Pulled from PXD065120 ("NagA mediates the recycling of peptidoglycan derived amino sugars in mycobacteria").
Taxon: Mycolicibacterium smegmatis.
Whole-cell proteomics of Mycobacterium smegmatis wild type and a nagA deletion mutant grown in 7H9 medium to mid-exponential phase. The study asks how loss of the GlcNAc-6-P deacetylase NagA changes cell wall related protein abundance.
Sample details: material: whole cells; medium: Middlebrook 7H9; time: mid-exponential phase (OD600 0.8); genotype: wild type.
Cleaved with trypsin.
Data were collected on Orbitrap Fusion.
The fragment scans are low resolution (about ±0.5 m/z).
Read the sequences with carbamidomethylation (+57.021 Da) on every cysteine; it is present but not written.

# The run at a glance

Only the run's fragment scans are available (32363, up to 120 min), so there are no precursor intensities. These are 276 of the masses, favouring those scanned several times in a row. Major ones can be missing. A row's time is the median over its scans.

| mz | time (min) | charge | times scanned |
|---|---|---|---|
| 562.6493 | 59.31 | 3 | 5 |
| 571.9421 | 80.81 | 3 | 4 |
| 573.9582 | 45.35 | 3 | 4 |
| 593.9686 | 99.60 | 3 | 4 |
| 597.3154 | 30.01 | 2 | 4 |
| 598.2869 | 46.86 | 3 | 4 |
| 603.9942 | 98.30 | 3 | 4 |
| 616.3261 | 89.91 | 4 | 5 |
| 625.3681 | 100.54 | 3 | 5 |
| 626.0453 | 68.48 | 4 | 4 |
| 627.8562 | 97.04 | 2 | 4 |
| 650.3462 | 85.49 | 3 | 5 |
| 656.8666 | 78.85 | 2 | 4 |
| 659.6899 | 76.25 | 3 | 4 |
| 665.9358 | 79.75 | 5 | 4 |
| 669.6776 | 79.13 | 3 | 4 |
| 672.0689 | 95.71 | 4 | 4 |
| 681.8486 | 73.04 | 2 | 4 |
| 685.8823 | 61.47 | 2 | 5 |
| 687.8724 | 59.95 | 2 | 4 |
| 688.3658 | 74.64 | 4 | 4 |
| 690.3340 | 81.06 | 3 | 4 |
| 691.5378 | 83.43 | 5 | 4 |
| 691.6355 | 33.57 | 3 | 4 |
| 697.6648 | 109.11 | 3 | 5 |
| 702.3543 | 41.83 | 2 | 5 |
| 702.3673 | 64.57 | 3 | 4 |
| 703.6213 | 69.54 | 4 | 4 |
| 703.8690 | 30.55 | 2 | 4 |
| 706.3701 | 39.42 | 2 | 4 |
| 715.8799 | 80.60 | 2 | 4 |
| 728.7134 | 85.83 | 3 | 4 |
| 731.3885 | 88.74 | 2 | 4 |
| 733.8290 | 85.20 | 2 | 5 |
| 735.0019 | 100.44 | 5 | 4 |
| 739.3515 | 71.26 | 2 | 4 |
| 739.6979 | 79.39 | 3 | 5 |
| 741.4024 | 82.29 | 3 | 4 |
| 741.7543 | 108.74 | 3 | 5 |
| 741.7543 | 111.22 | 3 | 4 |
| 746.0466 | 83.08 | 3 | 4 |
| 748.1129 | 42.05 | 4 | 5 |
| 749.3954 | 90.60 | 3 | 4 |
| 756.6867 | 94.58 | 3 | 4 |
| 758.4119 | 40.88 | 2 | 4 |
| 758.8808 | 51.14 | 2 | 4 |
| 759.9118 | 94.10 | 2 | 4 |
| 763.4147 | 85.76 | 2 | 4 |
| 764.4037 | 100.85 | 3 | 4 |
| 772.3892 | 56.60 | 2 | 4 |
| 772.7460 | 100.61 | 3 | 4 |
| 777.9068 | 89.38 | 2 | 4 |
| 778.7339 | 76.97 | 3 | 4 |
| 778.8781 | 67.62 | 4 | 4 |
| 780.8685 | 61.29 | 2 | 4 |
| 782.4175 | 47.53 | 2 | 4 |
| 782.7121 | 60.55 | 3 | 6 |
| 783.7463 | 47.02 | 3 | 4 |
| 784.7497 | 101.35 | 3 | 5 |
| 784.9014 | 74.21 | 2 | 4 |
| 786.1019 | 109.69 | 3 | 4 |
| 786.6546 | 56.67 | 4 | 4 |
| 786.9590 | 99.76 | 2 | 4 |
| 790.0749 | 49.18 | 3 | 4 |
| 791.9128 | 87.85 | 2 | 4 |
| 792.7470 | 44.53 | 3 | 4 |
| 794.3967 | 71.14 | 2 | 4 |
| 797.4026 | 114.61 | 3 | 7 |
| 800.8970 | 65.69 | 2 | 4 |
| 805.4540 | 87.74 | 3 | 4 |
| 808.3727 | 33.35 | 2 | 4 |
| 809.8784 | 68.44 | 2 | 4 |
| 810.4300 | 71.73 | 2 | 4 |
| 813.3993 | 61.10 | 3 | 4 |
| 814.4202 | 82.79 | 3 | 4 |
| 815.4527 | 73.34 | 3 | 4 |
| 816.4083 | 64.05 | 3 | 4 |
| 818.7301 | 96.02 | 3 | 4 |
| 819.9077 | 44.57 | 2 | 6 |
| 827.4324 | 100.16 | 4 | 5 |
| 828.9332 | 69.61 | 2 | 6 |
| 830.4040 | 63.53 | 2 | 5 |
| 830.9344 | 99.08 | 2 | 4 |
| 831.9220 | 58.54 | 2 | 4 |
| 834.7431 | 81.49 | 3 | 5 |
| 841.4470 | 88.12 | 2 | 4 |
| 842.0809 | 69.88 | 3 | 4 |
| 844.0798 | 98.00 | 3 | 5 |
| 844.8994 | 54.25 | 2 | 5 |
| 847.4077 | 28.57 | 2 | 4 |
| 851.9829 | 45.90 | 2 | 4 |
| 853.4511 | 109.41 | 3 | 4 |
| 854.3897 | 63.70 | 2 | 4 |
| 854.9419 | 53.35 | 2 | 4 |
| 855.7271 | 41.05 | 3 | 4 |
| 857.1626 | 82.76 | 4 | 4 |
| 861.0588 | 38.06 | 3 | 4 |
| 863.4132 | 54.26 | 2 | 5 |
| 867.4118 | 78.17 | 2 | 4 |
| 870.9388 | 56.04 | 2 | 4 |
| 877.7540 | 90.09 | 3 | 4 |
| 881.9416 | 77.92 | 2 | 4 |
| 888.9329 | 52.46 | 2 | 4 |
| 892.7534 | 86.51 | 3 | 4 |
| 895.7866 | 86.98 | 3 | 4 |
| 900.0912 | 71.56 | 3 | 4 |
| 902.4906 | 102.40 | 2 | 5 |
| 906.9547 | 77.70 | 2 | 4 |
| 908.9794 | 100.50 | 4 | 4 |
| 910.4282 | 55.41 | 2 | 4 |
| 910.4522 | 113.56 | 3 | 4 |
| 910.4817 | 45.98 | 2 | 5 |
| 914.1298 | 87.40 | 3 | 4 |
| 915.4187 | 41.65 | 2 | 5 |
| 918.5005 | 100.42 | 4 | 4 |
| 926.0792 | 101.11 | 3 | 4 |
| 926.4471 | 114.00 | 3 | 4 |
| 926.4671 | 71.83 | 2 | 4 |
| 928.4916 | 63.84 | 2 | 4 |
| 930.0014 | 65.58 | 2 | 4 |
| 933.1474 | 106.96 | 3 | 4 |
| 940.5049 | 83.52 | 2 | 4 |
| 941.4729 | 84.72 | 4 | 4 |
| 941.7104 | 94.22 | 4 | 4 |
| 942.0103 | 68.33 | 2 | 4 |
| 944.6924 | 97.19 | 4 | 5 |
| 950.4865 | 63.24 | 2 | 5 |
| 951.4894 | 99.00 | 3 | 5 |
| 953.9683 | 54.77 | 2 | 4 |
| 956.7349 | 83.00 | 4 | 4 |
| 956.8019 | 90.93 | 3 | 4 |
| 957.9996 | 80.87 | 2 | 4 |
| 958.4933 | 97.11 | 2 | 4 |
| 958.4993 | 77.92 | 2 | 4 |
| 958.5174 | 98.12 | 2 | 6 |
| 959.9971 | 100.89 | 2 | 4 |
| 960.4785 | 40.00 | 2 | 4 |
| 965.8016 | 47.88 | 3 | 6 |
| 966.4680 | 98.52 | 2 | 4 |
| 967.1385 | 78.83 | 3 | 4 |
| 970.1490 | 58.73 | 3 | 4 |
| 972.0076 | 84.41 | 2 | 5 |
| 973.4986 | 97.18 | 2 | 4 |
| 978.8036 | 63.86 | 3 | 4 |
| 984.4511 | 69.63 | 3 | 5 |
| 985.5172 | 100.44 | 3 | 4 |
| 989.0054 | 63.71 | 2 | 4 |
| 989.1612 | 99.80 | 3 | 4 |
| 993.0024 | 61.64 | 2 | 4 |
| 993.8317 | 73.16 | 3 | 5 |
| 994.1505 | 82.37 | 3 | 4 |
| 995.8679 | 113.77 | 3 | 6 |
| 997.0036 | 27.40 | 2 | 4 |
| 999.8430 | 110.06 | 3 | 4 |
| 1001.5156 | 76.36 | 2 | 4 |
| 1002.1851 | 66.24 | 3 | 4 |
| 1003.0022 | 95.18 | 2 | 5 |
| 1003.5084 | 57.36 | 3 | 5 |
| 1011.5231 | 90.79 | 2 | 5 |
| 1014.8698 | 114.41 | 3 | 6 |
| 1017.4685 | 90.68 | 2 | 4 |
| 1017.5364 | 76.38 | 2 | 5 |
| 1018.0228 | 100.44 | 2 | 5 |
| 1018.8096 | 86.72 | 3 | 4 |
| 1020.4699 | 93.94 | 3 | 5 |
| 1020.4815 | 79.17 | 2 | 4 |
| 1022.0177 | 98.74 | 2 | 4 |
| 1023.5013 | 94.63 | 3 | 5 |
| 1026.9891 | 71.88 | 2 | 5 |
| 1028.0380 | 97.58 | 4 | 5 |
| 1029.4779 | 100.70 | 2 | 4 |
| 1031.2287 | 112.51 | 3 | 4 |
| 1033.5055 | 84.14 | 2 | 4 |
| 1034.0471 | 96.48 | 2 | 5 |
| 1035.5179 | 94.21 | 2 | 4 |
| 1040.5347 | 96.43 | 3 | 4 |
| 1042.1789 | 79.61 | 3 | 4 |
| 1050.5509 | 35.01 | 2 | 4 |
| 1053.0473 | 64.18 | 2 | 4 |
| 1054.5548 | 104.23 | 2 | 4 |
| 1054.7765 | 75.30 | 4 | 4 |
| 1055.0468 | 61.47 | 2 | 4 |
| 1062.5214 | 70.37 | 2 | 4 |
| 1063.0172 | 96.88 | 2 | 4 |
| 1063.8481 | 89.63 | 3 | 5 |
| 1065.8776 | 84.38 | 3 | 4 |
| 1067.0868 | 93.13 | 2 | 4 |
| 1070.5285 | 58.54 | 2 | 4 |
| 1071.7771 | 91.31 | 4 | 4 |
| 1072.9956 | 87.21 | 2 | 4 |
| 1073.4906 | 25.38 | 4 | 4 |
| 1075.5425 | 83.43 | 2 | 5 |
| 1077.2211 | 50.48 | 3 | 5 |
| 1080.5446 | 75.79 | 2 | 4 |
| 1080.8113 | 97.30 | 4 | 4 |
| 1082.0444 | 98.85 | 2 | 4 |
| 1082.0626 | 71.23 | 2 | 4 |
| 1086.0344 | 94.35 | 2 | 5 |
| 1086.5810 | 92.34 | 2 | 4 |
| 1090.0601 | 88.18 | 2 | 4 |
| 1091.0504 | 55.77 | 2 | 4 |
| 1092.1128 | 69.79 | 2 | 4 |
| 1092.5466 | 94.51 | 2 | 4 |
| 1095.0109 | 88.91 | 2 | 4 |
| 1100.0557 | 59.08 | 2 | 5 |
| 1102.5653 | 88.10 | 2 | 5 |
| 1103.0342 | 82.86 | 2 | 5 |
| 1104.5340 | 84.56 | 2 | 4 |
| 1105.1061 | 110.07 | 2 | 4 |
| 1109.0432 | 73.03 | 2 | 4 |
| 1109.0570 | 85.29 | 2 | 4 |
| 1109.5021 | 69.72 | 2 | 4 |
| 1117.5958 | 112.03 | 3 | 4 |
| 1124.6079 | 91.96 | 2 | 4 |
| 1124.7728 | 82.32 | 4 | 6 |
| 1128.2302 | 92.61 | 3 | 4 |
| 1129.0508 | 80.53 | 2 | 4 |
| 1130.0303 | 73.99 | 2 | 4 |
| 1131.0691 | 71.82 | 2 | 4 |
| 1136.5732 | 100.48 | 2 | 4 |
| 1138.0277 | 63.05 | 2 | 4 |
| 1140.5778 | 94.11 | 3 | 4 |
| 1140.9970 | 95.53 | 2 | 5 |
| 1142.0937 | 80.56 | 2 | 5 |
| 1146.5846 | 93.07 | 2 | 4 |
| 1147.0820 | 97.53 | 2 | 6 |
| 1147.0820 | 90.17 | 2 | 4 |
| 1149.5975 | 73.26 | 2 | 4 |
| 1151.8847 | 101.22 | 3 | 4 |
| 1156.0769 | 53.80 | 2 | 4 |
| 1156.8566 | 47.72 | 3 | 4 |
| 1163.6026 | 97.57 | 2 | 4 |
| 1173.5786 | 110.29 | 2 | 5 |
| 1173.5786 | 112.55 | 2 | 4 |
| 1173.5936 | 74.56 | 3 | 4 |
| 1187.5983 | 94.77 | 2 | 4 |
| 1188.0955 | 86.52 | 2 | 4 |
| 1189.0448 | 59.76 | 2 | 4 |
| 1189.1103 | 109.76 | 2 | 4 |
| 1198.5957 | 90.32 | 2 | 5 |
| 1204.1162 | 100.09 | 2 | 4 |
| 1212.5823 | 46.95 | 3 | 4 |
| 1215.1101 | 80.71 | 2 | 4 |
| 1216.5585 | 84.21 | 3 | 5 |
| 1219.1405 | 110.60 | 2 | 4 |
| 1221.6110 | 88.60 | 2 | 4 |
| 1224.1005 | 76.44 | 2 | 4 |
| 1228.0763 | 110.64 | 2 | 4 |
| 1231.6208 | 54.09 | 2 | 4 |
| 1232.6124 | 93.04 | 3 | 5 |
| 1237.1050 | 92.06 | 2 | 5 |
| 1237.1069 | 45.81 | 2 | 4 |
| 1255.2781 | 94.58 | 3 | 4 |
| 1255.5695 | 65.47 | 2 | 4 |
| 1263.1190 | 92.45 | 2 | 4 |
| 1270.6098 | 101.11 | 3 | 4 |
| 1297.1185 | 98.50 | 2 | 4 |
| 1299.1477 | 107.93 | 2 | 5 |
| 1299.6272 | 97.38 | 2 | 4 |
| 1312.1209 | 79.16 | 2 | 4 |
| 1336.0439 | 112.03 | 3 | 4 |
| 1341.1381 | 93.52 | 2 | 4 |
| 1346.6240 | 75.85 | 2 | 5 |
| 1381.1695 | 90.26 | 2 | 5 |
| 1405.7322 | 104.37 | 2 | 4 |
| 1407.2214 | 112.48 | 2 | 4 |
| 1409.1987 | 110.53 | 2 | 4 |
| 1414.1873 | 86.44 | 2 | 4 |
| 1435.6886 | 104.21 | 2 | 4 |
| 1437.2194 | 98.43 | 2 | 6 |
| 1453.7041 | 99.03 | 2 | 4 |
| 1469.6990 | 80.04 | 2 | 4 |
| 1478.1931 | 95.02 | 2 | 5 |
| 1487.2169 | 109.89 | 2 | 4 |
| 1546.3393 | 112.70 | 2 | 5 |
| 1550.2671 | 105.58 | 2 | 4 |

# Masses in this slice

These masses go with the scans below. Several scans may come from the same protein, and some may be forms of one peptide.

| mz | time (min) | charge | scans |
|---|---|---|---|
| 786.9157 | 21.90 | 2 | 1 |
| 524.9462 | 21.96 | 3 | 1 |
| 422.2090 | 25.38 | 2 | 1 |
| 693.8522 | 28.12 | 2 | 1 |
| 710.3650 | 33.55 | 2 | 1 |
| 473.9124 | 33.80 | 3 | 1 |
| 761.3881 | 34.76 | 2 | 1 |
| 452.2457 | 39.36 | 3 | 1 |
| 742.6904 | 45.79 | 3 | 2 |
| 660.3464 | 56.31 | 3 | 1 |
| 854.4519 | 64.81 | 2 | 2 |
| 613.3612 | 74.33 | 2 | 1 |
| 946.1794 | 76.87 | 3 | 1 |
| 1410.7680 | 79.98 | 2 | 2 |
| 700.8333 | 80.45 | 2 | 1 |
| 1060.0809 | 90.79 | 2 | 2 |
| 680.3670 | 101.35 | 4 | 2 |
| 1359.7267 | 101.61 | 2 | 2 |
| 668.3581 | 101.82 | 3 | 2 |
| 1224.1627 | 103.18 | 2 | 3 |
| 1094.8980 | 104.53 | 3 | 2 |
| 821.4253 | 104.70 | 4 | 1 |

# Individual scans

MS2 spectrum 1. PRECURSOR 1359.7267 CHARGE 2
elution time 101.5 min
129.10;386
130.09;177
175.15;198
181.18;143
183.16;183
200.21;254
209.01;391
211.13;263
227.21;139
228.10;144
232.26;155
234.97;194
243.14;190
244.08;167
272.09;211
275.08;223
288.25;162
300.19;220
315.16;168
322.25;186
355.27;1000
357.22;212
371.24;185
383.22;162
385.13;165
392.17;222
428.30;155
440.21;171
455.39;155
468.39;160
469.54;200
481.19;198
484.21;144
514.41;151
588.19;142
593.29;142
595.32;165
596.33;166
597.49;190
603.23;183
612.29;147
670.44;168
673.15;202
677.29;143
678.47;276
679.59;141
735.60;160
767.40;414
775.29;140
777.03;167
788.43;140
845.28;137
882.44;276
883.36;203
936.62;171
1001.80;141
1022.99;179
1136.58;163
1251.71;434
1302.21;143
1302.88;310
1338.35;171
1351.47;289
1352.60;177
Peak assignments: y1-H2O = 129.10, y2-H2O = 200.21, b2 = 272.09, y3 = 355.27, a3 = 357.22, b3 = 385.13, y4 = 468.39, b5 = 595.32, y6 = 678.47, y6 isotope = 679.59, b7 = 767.40, b8 = 882.44, y24^2+ = 1302.21
Best hit: DRLPIGDDWTTVTLLEGGTPLIHAK 99%
Source protein: Threonine synthase (thrC, A0R220)

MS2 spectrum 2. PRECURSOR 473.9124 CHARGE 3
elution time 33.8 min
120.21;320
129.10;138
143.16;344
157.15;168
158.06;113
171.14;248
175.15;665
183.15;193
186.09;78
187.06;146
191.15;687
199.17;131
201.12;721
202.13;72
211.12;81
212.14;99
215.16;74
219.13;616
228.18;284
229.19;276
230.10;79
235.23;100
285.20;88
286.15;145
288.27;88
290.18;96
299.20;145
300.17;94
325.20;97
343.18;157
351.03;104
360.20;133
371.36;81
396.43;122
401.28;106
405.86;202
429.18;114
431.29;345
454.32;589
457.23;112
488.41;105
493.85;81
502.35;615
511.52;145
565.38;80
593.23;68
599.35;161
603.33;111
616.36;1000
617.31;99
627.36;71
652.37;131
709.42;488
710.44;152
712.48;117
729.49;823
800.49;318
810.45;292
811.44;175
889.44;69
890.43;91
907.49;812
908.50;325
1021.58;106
Peak assignments: F immonium = 120.21, y1-H2O = 157.15, y1 = 175.15, a2 = 201.12, b2-H2O = 211.12, b3 = 286.15, y2 = 290.18, y3-NH3 = 401.28, y7^2+ = 405.86, y8^2+ = 454.32, y9^2+ = 511.52, y4 = 565.38, b6-NH3 = 593.23, y5 = 652.37, y6 = 709.42, y6 isotope = 710.44, y7 = 810.45, y7 isotope = 811.44, y8-H2O = 889.44, y8-NH3 = 890.43, y8 = 907.49, y8 isotope = 908.50, y9 = 1021.58
Best hit: VEGLNPTGSFKDR 99%
Source protein: Threonine synthase (thrC, A0R220)

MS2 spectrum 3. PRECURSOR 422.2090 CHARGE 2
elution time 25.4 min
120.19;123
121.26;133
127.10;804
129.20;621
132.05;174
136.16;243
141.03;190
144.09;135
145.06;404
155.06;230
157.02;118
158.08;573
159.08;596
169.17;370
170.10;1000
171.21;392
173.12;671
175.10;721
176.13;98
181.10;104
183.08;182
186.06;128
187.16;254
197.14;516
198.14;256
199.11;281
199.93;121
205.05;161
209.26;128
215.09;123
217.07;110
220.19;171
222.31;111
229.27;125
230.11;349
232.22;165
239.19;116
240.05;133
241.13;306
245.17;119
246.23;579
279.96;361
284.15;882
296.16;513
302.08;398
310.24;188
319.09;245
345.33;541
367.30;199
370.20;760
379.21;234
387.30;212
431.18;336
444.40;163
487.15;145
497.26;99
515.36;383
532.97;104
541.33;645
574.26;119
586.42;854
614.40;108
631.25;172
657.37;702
Peak assignments: y1 = 175.10, a2 = 230.11, b2-H2O = 240.05, y3 = 387.30, y5 = 515.36, y6 = 586.42, y7 = 657.37
Best hit: WAAGAPDR 95%
Source protein: FMN dependent NADH:quinone oxidoreductase (azoR, A0QXP9)

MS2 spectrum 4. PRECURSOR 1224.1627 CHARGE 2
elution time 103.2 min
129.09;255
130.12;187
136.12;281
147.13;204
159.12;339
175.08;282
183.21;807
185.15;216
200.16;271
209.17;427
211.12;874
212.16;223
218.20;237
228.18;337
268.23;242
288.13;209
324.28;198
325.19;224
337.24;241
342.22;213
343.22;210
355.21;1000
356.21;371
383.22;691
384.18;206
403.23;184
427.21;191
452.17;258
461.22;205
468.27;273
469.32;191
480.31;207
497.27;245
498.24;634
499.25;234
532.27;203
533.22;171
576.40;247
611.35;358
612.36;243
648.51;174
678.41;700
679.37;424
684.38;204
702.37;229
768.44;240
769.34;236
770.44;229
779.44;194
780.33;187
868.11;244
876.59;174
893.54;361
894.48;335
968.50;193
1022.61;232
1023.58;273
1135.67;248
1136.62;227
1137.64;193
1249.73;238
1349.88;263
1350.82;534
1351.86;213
Relative to scan 1, this peptide measures about 271.13 Da lighter. Recurring here: scan 1's y3, y4 and y6. Shifted by that mass: scan 1's b5 to 324.28 (b3 here), b8 to 611.35 (b6 here).
Peak assignments: y1-H2O = 129.09, y1 = 147.13, W immonium = 159.12, a2 = 183.21, y2-H2O = 200.16, b2 = 211.12, y2 = 218.20, b3 = 324.28, y3-H2O = 337.24, y3 = 355.21, y4 = 468.27, b6 = 611.35, y6 = 678.41, y7 = 779.44, y9-NH3 = 876.59, y9 = 893.54, y10 = 1022.61, y11 = 1135.67, y13 = 1349.88
Best hit: LPIGDDWTTVTLLEGGTPLIHAK 99%
Source protein: Threonine synthase (thrC, A0R220)

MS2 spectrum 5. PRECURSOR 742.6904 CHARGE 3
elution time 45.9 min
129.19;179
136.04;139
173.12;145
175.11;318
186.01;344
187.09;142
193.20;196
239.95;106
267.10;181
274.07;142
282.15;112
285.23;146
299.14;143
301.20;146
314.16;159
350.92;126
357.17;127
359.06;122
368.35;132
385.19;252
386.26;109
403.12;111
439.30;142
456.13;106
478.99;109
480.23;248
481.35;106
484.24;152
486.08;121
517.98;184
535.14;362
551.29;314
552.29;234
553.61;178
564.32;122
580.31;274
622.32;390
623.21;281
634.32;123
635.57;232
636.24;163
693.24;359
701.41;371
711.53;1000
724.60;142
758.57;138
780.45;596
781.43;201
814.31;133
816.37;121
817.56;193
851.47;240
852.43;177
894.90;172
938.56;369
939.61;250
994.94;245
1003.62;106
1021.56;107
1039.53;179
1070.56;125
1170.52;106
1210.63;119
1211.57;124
Peak assignments: Y immonium = 136.04, y1 = 175.11, b2 = 186.01, y3-H2O or b6^2+ = 299.14, b3 = 314.16, a4 = 357.17, b4 = 385.19, y4 = 480.23, y4 isotope = 481.35, b5 = 484.24, y5 = 551.29, b6-NH3 = 580.31, y6 = 622.32, y7 = 693.24, b16-H2O^2+ = 758.57, y8 = 780.45, y8 isotope = 781.43, y9 = 851.47, y10 = 938.56, y10 isotope = 939.61, y11 = 1039.53, y13 = 1210.63
Best hit: GQQAVLCASTGNTSASAAAYAAR 99%
Source protein: Threonine synthase (thrC, A0R220)

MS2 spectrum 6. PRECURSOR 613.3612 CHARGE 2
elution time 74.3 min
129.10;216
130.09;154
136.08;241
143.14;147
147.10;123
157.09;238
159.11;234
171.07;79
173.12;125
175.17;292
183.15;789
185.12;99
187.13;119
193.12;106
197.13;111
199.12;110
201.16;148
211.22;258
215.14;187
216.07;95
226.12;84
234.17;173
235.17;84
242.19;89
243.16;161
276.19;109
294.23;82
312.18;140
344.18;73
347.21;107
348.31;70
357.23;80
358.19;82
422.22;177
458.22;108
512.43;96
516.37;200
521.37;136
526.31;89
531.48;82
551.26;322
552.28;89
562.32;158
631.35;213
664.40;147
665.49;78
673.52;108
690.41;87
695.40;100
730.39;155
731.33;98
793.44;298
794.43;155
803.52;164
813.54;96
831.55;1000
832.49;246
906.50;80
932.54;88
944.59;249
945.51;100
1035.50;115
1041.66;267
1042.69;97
Peak assignments: a2 or y1-H2O = 157.09, y1 = 175.17, b2 = 185.12, y4 = 516.37, y9^2+ = 521.37, y5 = 631.35, y6 = 730.39, y7-H2O = 813.54, y7 = 831.55, y7 isotope = 832.49, y8 = 944.59, y8 isotope = 945.51, y9 = 1041.66, y9 isotope = 1042.69
Best hit: AIPITVDEIVR 99%
Source protein: 3-keto-5-aminohexanoate cleavage enzyme (MSMEG_6373, A0R5Z8)

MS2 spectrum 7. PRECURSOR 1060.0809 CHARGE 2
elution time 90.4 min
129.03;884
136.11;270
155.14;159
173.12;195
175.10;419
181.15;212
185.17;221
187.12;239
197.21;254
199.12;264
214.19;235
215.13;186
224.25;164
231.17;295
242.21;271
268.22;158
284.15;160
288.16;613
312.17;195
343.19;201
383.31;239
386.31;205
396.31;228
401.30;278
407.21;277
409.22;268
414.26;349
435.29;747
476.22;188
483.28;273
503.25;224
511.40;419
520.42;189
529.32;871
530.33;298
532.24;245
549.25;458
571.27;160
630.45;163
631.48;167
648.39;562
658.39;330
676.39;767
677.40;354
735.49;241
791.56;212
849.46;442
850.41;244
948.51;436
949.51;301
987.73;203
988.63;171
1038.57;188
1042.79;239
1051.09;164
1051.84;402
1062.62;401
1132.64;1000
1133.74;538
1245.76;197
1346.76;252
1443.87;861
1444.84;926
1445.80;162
Peak assignments: Y immonium = 136.11, y1 = 175.10, a2 = 214.19, b2-H2O = 224.25, b2 = 242.21, b3 = 343.19, a4 = 386.31, b4-H2O = 396.31, b4 = 414.26, y3 = 435.29, b5-H2O = 511.40, b5 = 529.32, b5 isotope = 530.33, y4-NH3 = 532.24, y4 = 549.25, y5-H2O = 630.45, y5 = 648.39, b6-H2O = 658.39, b6 = 676.39, b6 isotope = 677.40, y6 = 735.49, y7 = 849.46, y7 isotope = 850.41, y8 = 948.51, y8 isotope = 949.51, parent-H2O^2+ = 1051.09, y10 = 1132.64, y10 isotope = 1133.74, y11 = 1245.76, y12 = 1346.76, y13 = 1443.87, y13 isotope = 1444.84
Best hit: KLTADFPTIALVNSVNPYR 99%
Source protein: Threonine synthase (thrC, A0R220)

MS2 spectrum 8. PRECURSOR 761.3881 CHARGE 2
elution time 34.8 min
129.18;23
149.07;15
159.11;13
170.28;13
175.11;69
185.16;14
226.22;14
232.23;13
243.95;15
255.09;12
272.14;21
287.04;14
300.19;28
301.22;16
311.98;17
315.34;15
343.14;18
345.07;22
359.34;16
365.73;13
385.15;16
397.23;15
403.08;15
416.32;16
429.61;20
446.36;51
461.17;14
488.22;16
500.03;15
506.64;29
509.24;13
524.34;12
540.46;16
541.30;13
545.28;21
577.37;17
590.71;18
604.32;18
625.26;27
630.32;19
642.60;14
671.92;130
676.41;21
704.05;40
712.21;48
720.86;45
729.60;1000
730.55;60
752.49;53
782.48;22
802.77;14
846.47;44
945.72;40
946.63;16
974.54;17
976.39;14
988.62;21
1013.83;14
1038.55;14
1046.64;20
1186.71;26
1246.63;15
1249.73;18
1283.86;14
Peak assignments: y1 = 175.11, b2 = 272.14, y4 = 446.36, y13^2+ = 704.05, parent-H2O^2+ = 752.49, y9 = 945.72, y9 isotope = 946.63, y10 = 1046.64
Best hit: DRGM[Oxidation]TVAVTESLAR 99%
Source protein: Threonine synthase (thrC, A0R220)

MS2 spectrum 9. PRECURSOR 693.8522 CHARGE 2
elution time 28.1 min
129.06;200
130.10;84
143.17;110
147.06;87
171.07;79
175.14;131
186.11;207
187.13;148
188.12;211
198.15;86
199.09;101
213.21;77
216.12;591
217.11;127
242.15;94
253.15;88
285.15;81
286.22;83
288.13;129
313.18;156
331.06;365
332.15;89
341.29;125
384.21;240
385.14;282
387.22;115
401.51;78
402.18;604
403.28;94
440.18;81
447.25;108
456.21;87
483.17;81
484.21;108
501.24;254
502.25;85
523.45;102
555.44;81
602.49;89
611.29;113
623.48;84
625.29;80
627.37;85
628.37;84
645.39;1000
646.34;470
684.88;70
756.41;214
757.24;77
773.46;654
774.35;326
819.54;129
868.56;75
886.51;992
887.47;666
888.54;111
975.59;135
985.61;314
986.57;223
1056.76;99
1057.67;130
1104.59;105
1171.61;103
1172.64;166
Peak assignments: y1 = 175.14, a2 = 188.12, b2-H2O = 198.15, b2-NH3 = 199.09, b2 = 216.12, b3-H2O = 313.18, b3 = 331.06, b4-H2O = 384.21, b4-NH3 = 385.14, y8^2+ = 387.22, b4 = 402.18, b4 isotope = 403.28, y5 = 447.25, b5-H2O = 483.17, b5-NH3 = 484.21, b5 = 501.24, b5 isotope = 502.25, y7-H2O = 627.37, y7 = 645.39, y7 isotope = 646.34, parent-H2O^2+ = 684.88, y8-NH3 = 756.41, y8-NH3 isotope = 757.24, y8 = 773.46, y8 isotope = 774.35, y9-H2O = 868.56, y9 = 886.51, y9 isotope = 887.47, y10 = 985.61, y10 isotope = 986.57, y12 = 1171.61
Best hit: NTDAVIQPTTGGGR 99%
Source protein: 3-keto-5-aminohexanoate cleavage enzyme (MSMEG_6373, A0R5Z8)

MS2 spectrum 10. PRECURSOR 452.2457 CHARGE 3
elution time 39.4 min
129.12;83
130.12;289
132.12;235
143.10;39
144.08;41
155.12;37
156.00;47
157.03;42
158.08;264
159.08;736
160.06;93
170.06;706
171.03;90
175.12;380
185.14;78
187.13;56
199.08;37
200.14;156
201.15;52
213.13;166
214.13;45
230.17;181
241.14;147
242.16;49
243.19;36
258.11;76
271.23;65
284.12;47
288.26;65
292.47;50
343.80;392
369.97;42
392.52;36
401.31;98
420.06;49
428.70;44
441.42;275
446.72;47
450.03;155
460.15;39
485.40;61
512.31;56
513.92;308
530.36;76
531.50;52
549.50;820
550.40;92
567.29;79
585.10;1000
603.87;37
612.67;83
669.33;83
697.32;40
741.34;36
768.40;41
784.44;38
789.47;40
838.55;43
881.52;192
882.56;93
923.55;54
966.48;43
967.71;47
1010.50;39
Peak assignments: y1-NH3 = 158.08, W immonium = 159.08, y1 = 175.12, a2 = 230.17, b2 = 258.11, y2-NH3 = 271.23, y2 = 288.26, y5^2+ = 343.80, y3 = 401.31, y7^2+ = 450.03, y8^2+ = 485.40, y4-H2O = 512.31, y9^2+ = 513.92, y4 = 530.36, y10^2+ = 549.50, y11^2+ = 585.10, b7 = 669.33, y7-NH3 = 881.52, y7-NH3 isotope = 882.56
Best hit: WAAGAPDREILR 99%
Source protein: FMN dependent NADH:quinone oxidoreductase (azoR, A0QXP9)

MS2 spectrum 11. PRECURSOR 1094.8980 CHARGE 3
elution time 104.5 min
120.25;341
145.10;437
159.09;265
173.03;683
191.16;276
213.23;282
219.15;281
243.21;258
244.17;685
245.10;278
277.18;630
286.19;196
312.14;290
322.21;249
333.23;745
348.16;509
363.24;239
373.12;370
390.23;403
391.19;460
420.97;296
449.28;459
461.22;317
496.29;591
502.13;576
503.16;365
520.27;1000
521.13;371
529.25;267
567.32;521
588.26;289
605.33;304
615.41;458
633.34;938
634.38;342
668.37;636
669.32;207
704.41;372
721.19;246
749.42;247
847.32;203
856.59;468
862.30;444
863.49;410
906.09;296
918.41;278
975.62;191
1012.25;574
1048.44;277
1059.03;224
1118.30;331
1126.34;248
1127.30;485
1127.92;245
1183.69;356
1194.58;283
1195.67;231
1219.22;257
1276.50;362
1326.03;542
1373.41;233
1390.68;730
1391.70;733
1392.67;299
Peak assignments: F immonium = 120.25, a2 = 145.10, W immonium = 159.09, b2 = 173.03, b3 = 244.17, y2 = 333.23, a4 = 363.24, b4 = 391.19, y3 = 496.29, b5 = 520.27, b5 isotope = 521.13, y4 = 567.32, b6 = 633.34, b6 isotope = 634.38, y5 = 668.37, y5 isotope = 669.32, y16^2+ = 856.59, y17^2+ = 906.09, b9 = 918.41, y19^2+ = 1012.25, y11 = 1194.58, y11 isotope = 1195.67, y25^2+ = 1276.50, y26^2+ = 1326.03, y27-H2O^2+ = 1373.41, y13 = 1390.68, y13 isotope = 1391.70
Best hit: TAAFEIVDALGTAPDVHALPVGNAGNITAYWK 99%
Source protein: Threonine synthase (thrC, A0R220)

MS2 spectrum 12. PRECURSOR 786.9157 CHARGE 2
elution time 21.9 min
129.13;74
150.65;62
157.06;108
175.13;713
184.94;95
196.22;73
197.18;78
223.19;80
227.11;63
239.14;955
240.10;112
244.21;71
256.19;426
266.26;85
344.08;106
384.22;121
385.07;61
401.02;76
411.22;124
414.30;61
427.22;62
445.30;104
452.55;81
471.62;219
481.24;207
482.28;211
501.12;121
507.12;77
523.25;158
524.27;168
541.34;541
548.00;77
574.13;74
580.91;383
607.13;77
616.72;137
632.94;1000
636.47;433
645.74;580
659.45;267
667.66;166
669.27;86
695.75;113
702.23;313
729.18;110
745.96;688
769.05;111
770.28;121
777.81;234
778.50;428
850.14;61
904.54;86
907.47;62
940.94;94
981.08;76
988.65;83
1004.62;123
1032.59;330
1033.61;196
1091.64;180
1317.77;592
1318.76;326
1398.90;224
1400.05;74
Peak assignments: y1-H2O = 157.06, y1 = 175.13, b2-NH3 = 239.14, b2 = 256.19, b7^2+ = 384.22, y4-NH3 = 427.22, y8-H2O^2+ = 445.30, b4 = 482.28, y5-H2O = 523.25, y5-NH3 = 524.27, y5 = 541.34, y12^2+ = 659.45, y6 = 669.27, parent-H2O^2+ = 777.81, b8 = 904.54, y8 = 907.47, a9 = 1004.62, b9 = 1032.59, b9 isotope = 1033.61, y10 = 1091.64, y12 = 1317.77, y12 isotope = 1318.76, b13 = 1398.90, b13 isotope = 1400.05
Best hit: VRPEAITHQPPGDR 99%
Source protein: Allophanate hydrolase subunit 1 (MSMEI_0425, I7G1U4)

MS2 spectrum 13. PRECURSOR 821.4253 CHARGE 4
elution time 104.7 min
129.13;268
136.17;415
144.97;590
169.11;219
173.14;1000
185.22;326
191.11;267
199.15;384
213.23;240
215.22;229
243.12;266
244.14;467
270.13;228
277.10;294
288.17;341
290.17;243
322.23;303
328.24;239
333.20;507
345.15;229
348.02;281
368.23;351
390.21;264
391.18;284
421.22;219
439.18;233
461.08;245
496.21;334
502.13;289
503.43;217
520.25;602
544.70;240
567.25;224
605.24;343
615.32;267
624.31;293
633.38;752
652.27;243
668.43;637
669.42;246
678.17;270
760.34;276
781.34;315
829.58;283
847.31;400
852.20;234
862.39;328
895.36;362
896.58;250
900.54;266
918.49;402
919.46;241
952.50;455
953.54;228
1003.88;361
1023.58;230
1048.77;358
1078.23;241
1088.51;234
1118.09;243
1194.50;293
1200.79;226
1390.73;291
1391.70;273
Same neutral mass as scan 11, at another charge and at about the same time. Shared peaks include scan 11's b5, b6, b9, y2, y3, y4, y5 and y13.
Peak assignments: y1-H2O = 129.13, Y immonium = 136.17, a2 = 144.97, b2 = 173.14, b3 = 244.14, y2 = 333.20, b4 = 391.18, y3 = 496.21, b5 = 520.25, y4 = 567.25, b6-H2O = 615.32, b6 = 633.38, y5 = 668.43, y5 isotope = 669.42, y6 = 781.34, b8 = 847.31, y7 = 895.36, b9-H2O = 900.54, b9 = 918.49, b9 isotope = 919.46, y8 = 952.50, y8 isotope = 953.54, y9 = 1023.58, b11 = 1088.51, y11 or b25^2+ = 1194.50, y13 = 1390.73, y13 isotope = 1391.70
Best hit: TAAFEIVDALGTAPDVHALPVGNAGNITAYWK 99%
Source protein: Threonine synthase (thrC, A0R220)

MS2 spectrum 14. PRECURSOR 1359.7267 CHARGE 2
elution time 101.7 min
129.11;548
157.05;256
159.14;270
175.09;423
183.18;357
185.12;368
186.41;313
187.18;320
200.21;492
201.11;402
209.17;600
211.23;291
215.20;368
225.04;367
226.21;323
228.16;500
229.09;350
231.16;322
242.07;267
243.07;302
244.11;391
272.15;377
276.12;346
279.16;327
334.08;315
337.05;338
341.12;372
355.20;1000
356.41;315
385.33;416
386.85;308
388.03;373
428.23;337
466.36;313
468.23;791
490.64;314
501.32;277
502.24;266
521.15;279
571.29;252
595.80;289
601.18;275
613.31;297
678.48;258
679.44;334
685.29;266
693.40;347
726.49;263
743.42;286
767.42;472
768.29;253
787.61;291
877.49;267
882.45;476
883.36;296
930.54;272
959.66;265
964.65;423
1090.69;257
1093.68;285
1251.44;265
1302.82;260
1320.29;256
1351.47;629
Same precursor as scan 1 and at about the same time. The peaks in common include scan 1's b2, b3, b7, b8, y3, y4 and y6.
Peak assignments: y1-H2O = 129.11, W immonium = 159.14, y2-H2O = 200.21, a2 = 244.11, b2 = 272.15, y3 = 355.20, b3 = 385.33, y4 = 468.23, y6 = 678.48, b12^2+ = 685.29, b7 = 767.42, b7 isotope = 768.29, b8 = 882.45, b8 isotope = 883.36, b23^2+ = 1251.44
Best hit: DRLPIGDDWTTVTLLEGGTPLIHAK 90%
Source protein: Threonine synthase (thrC, A0R220)

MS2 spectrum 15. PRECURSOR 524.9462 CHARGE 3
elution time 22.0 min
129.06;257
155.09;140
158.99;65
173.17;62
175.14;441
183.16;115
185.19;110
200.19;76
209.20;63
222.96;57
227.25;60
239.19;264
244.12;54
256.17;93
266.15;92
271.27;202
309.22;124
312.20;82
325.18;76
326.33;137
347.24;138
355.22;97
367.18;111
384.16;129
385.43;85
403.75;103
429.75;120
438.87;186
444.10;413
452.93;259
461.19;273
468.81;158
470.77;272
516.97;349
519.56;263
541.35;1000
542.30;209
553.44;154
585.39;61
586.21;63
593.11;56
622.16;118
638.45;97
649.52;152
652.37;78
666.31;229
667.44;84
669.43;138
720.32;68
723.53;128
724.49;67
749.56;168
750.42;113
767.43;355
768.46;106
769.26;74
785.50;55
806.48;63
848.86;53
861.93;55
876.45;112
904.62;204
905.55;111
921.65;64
The same neutral mass as scan 12, in a different charge state and at about the same time. Recurring here: scan 12's b2, b7^2+, b8, y1, y5 and y6.
Peak assignments: y1 = 175.14, b2-NH3 = 239.19, b2 = 256.17, y5^2+ = 271.27, y3 = 347.24, b7^2+ = 384.16, y7^2+ = 403.75, y4 or b8-H2O^2+ = 444.10, b8^2+ = 452.93, b9^2+ = 516.97, y5 = 541.35, y5 isotope = 542.30, b5 = 553.44, a6 = 638.45, y6-NH3 = 652.37, b6 = 666.31, b6 isotope = 667.44, y6 = 669.43, b7 = 767.43, b7 isotope = 768.46, y7 = 806.48, b8 = 904.62, b8 isotope = 905.55
Best hit: VRPEAITHQPPGDR 99%
Source protein: Allophanate hydrolase subunit 1 (MSMEI_0425, I7G1U4)

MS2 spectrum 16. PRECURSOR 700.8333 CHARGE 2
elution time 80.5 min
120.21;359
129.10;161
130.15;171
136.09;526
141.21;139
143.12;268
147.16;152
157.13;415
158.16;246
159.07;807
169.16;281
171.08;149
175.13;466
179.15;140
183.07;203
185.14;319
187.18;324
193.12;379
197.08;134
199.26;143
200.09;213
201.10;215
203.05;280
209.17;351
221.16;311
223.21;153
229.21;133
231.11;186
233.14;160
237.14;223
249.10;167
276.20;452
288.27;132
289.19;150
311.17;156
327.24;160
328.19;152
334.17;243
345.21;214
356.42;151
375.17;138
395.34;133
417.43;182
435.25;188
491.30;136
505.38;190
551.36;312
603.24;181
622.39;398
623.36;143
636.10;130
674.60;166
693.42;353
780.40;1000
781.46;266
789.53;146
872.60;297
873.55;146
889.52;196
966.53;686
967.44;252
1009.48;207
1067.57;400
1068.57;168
Peak assignments: F immonium = 120.21, Y immonium = 136.09, y1-H2O = 157.13, b2-H2O = 169.16, y1 = 175.13, b2 = 187.18, b3 = 334.17, y3 = 395.34, b4 = 435.25, y5 = 551.36, b5-H2O = 603.24, y6 = 622.39, y6 isotope = 623.36, y7 = 693.42, y8 = 780.40, y8 isotope = 781.46, b9-H2O = 889.52, y9 = 966.53, y9 isotope = 967.44, y10 = 1067.57, y10 isotope = 1068.57
Best hit: DAFTWSAAGVGYR 99%
Source protein: 3-keto-5-aminohexanoate cleavage enzyme (MSMEG_6373, A0R5Z8)

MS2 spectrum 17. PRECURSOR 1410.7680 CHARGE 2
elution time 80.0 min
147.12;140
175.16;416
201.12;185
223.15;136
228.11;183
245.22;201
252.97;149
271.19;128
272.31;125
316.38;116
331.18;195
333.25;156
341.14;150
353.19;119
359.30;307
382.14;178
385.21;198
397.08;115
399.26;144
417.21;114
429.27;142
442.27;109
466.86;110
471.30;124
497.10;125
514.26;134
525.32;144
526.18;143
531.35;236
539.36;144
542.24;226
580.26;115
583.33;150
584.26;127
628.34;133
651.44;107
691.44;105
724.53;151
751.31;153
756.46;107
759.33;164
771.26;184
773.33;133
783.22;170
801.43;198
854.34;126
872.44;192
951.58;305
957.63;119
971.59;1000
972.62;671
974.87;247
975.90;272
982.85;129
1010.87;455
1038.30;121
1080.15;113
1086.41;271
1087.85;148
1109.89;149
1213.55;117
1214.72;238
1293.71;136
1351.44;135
Peak assignments: y1 = 175.16, b2 = 245.22, y2-NH3 = 271.19, y3 = 359.30, b4-H2O = 385.21, y4-H2O = 442.27, b5-NH3 = 514.26, y5 or b5 = 531.35, b9 = 801.43, b10 = 872.44, b11-H2O = 951.58, y9 = 971.59, y9 isotope = 972.62, y20^2+ = 1010.87, y11 = 1214.72
Best hit: MLGTQAAGAAPLVTGAPVKDPETIATAIR 90%
Source protein: Threonine synthase (thrC, A0R220)

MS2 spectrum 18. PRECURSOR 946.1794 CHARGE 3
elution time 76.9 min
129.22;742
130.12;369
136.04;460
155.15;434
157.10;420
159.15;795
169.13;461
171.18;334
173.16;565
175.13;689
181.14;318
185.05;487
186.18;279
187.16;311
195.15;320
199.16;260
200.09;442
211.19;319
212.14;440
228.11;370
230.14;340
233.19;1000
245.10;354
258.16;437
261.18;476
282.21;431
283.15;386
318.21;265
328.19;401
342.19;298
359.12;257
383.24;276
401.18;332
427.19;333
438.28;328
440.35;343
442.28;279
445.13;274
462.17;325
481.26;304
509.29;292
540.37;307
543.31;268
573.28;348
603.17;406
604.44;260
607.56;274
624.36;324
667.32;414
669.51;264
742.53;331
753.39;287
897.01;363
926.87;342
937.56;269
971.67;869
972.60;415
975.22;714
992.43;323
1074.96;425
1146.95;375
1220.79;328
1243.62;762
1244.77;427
Compared with scan 17, the neutral mass is about 15.99 Da heavier. Shared peaks include scan 17's y1, y3 and y9. Shifted by that mass: that scan's b2 to 261.18.
Peak assignments: y1-H2O = 157.10, y1 = 175.13, a2 = 233.19, b2 = 261.18, b3 = 318.21, y3-NH3 = 342.19, y3 = 359.12, y4-H2O = 442.28, b10^2+ = 445.13, b15-H2O^2+ = 669.51, b17-H2O^2+ = 753.39, y18^2+ = 926.87, y9 = 971.67, y9 isotope = 972.60, y19^2+ = 975.22, y22^2+ = 1074.96
Best hit: M[Oxidation]LGTQAAGAAPLVTGAPVKDPETIATAIR 90%
Source protein: Threonine synthase (thrC, A0R220)

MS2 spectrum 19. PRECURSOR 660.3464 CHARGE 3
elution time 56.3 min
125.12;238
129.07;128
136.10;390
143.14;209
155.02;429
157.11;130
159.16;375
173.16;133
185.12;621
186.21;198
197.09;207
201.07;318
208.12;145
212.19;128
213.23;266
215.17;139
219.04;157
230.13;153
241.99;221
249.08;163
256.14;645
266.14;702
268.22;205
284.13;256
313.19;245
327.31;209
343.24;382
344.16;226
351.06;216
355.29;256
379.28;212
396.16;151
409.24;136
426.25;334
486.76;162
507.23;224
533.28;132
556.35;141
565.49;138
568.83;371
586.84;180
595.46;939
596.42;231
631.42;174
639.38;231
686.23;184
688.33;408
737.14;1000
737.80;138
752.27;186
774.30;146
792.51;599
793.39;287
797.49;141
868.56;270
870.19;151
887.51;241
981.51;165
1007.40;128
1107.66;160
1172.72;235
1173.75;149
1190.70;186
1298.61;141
Peak assignments: b2-H2O = 125.12, Y immonium = 136.10, b2 = 143.14, y1-H2O = 157.11, W immonium = 159.16, b3 = 241.99, b4 = 379.28, b5 = 507.23, y10^2+ = 595.46, b13^2+ = 686.23, y11^2+ = 688.33, y12^2+ = 737.14, b8 = 887.51
Best hit: AAVHQPWPGLIEAYRDR 99%
Source protein: Threonine synthase (thrC, A0R220)

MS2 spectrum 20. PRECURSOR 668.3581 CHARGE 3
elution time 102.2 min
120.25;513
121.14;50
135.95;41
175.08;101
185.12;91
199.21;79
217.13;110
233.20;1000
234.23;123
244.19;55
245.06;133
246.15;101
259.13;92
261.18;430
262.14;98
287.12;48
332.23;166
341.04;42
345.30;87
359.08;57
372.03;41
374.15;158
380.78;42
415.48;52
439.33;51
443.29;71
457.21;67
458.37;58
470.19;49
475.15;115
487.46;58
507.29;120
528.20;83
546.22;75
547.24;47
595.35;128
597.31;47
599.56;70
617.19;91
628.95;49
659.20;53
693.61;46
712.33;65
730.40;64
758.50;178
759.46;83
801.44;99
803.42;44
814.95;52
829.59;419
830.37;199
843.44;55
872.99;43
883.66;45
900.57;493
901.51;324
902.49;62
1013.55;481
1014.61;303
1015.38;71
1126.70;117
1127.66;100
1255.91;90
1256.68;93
Peak assignments: F immonium = 120.25, Y immonium = 135.95, y1 = 175.08, a2 = 233.20, y2 = 246.15, b2 = 261.18, b3 = 332.23, y3 = 345.30, y7^2+ = 415.48, y9^2+ = 507.29, y5 = 595.35, b7-H2O = 730.40, y6 = 758.50, y6 isotope = 759.46, y7 = 829.59, y8 = 900.57, y8 isotope = 901.51, y9 = 1013.55, y9 isotope = 1014.61, y10 = 1126.70, y10 isotope = 1127.66
Best hit: FLAATDEEILAAYHLVAR 99%
Source protein: Threonine synthase (thrC, A0R220)

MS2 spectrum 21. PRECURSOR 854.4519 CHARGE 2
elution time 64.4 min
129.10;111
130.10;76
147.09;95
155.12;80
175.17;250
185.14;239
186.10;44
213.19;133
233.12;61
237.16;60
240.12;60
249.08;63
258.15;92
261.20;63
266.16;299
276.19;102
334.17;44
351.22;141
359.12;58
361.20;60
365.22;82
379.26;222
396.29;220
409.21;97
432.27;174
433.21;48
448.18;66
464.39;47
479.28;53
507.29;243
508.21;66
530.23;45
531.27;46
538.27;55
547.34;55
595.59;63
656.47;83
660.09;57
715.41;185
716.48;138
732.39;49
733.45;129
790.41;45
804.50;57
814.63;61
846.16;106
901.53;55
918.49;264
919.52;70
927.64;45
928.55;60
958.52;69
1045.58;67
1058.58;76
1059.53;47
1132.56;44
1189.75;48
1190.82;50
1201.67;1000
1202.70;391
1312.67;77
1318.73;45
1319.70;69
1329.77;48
Peak assignments: y1 = 175.17, a4 = 351.22, b4-H2O = 361.20, b4 = 379.26, y3 = 409.21, a5 = 479.28, b5 = 507.29, b5 isotope = 508.21, y4 = 538.27, y11-H2O^2+ = 656.47, b7 = 790.41, y7-NH3 = 804.50, y8-NH3 = 901.53, y8 = 918.49, y8 isotope = 919.52, y10 = 1201.67, y10 isotope = 1202.70, y11-NH3 = 1312.67, y11 = 1329.77
Best hit: AAVHQPWPGLIEAYR 99%
Source protein: Threonine synthase (thrC, A0R220)

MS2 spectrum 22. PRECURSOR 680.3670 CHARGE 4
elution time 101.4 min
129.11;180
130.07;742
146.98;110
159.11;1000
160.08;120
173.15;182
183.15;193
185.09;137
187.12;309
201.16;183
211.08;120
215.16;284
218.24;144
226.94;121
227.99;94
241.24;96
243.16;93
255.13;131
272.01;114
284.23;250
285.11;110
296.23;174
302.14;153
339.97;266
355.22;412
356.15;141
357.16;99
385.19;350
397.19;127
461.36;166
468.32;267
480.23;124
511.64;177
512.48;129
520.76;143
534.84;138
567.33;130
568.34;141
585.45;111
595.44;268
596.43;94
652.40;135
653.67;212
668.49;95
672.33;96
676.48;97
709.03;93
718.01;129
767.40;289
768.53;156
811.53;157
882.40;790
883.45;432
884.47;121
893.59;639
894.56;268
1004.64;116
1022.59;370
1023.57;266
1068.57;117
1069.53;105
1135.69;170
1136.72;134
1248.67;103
The same neutral mass as scan 1, at another charge and at about the same time. Shared peaks include scan 1's b2, b3, b5, b7, b8, y3 and y4.
Peak assignments: y1-H2O = 129.11, y1-NH3 = 130.07, W immonium = 159.11, y2-NH3 = 201.16, y2 = 218.24, b2-NH3 = 255.13, b2 = 272.01, y6^2+ = 339.97, y3 = 355.22, y3 isotope = 356.15, b3 = 385.19, y4 = 468.32, b9^2+ = 534.84, y11^2+ = 568.34, b10^2+ = 585.45, b5 = 595.44, b5 isotope = 596.43, b6 = 652.40, y20^3+ = 709.03, b7 = 767.40, b7 isotope = 768.53, b8 = 882.40, b8 isotope = 883.45, y9 = 893.59, y9 isotope = 894.56, y10 = 1022.59, y10 isotope = 1023.57, b9 = 1068.57, y11 = 1135.69, y11 isotope = 1136.72, y12 = 1248.67
Best hit: DRLPIGDDWTTVTLLEGGTPLIHAK 99%
Source protein: Threonine synthase (thrC, A0R220)

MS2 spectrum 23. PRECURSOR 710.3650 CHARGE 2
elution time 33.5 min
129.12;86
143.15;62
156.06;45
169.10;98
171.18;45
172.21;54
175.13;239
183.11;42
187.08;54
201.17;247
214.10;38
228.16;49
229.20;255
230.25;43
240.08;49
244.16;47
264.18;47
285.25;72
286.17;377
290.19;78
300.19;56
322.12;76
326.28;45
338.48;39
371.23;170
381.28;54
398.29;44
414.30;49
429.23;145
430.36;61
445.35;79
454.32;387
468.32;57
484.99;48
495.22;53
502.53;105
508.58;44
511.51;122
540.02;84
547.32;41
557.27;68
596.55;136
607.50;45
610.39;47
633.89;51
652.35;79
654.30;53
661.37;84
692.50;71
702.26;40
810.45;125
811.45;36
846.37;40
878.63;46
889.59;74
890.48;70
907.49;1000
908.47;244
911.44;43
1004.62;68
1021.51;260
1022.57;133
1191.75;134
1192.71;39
The same neutral mass as scan 2, at another charge and at about the same time. Shared peaks include scan 2's y1, y2, y5, y7, y8, y8^2+, y9 and y9^2+.
Peak assignments: y1 = 175.13, a2 = 201.17, b2 = 229.20, b3 = 286.17, y2 = 290.19, a4 = 371.23, b4-H2O = 381.28, y8^2+ = 454.32, b5-H2O = 495.22, y9-H2O^2+ = 502.53, y9^2+ = 511.51, y4-H2O = 547.32, y11^2+ = 596.55, b6 = 610.39, y5 = 652.35, y7 = 810.45, y7 isotope = 811.45, y8 = 907.49, y8 isotope = 908.47, y9 = 1021.51, y9 isotope = 1022.57, y11 = 1191.75, y11 isotope = 1192.71
Best hit: VEGLNPTGSFKDR 99%
Source protein: Threonine synthase (thrC, A0R220)

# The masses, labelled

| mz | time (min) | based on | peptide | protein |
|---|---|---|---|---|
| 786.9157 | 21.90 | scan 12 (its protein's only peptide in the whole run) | VRPEAITHQPPGDR | Allophanate hydrolase subunit 1 (I7G1U4) (rests on one peptide) |
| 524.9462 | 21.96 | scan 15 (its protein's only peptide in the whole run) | VRPEAITHQPPGDR | Allophanate hydrolase subunit 1 (I7G1U4) (rests on one peptide) |
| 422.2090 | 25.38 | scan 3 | WAAGAPDR | azoR |
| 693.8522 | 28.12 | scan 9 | NTDAVIQPTTGGGR | 3-keto-5-aminohexanoate cleavage enzyme (A0R5Z8) |
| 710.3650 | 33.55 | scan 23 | VEGLNPTGSFKDR | thrC |
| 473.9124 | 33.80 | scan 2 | VEGLNPTGSFKDR | thrC |
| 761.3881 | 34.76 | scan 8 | DRGM[Oxidation]TVAVTESLAR | thrC |
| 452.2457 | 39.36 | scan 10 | WAAGAPDREILR | azoR |
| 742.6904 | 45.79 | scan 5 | GQQAVLCASTGNTSASAAAYAAR | thrC |
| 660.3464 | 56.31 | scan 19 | AAVHQPWPGLIEAYRDR | thrC |
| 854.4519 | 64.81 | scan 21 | AAVHQPWPGLIEAYR | thrC |
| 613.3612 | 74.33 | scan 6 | AIPITVDEIVR | 3-keto-5-aminohexanoate cleavage enzyme (A0R5Z8) |
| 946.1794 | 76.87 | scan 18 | M[Oxidation]LGTQAAGAAPLVTGAPVKDPETIATAIR | thrC |
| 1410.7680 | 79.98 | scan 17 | MLGTQAAGAAPLVTGAPVKDPETIATAIR | thrC |
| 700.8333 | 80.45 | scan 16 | DAFTWSAAGVGYR | 3-keto-5-aminohexanoate cleavage enzyme (A0R5Z8) |
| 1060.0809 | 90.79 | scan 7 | KLTADFPTIALVNSVNPYR | thrC |
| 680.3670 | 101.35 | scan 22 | DRLPIGDDWTTVTLLEGGTPLIHAK | thrC |
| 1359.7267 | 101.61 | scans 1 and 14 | DRLPIGDDWTTVTLLEGGTPLIHAK | thrC |
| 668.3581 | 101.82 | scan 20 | FLAATDEEILAAYHLVAR | thrC |
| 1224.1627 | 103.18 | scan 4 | LPIGDDWTTVTLLEGGTPLIHAK | thrC |
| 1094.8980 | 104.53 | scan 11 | TAAFEIVDALGTAPDVHALPVGNAGNITAYWK | thrC |
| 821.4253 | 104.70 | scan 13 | TAAFEIVDALGTAPDVHALPVGNAGNITAYWK | thrC |

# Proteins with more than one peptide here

- Scans 1, 2, 4, 5, 7, 8, 11, 13, 14, 17, 18, 19, 20, 21, 22 and 23: 11 peptides of Threonine synthase (thrC, A0R220). These scans cover residues 6-45, 59-106, 151-169, 175-206, 223-251 and 272-289 of its 360 residues.
- Scans 3 and 10: 2 peptides of FMN dependent NADH:quinone oxidoreductase (azoR, A0QXP9). These scans cover residues 30-41 of its 205 residues.
- Scans 6, 9 and 16: 3 peptides of 3-keto-5-aminohexanoate cleavage enzyme (MSMEG_6373, A0R5Z8). These scans cover residues 27-37, 79-92 and 227-239 of its 312 residues.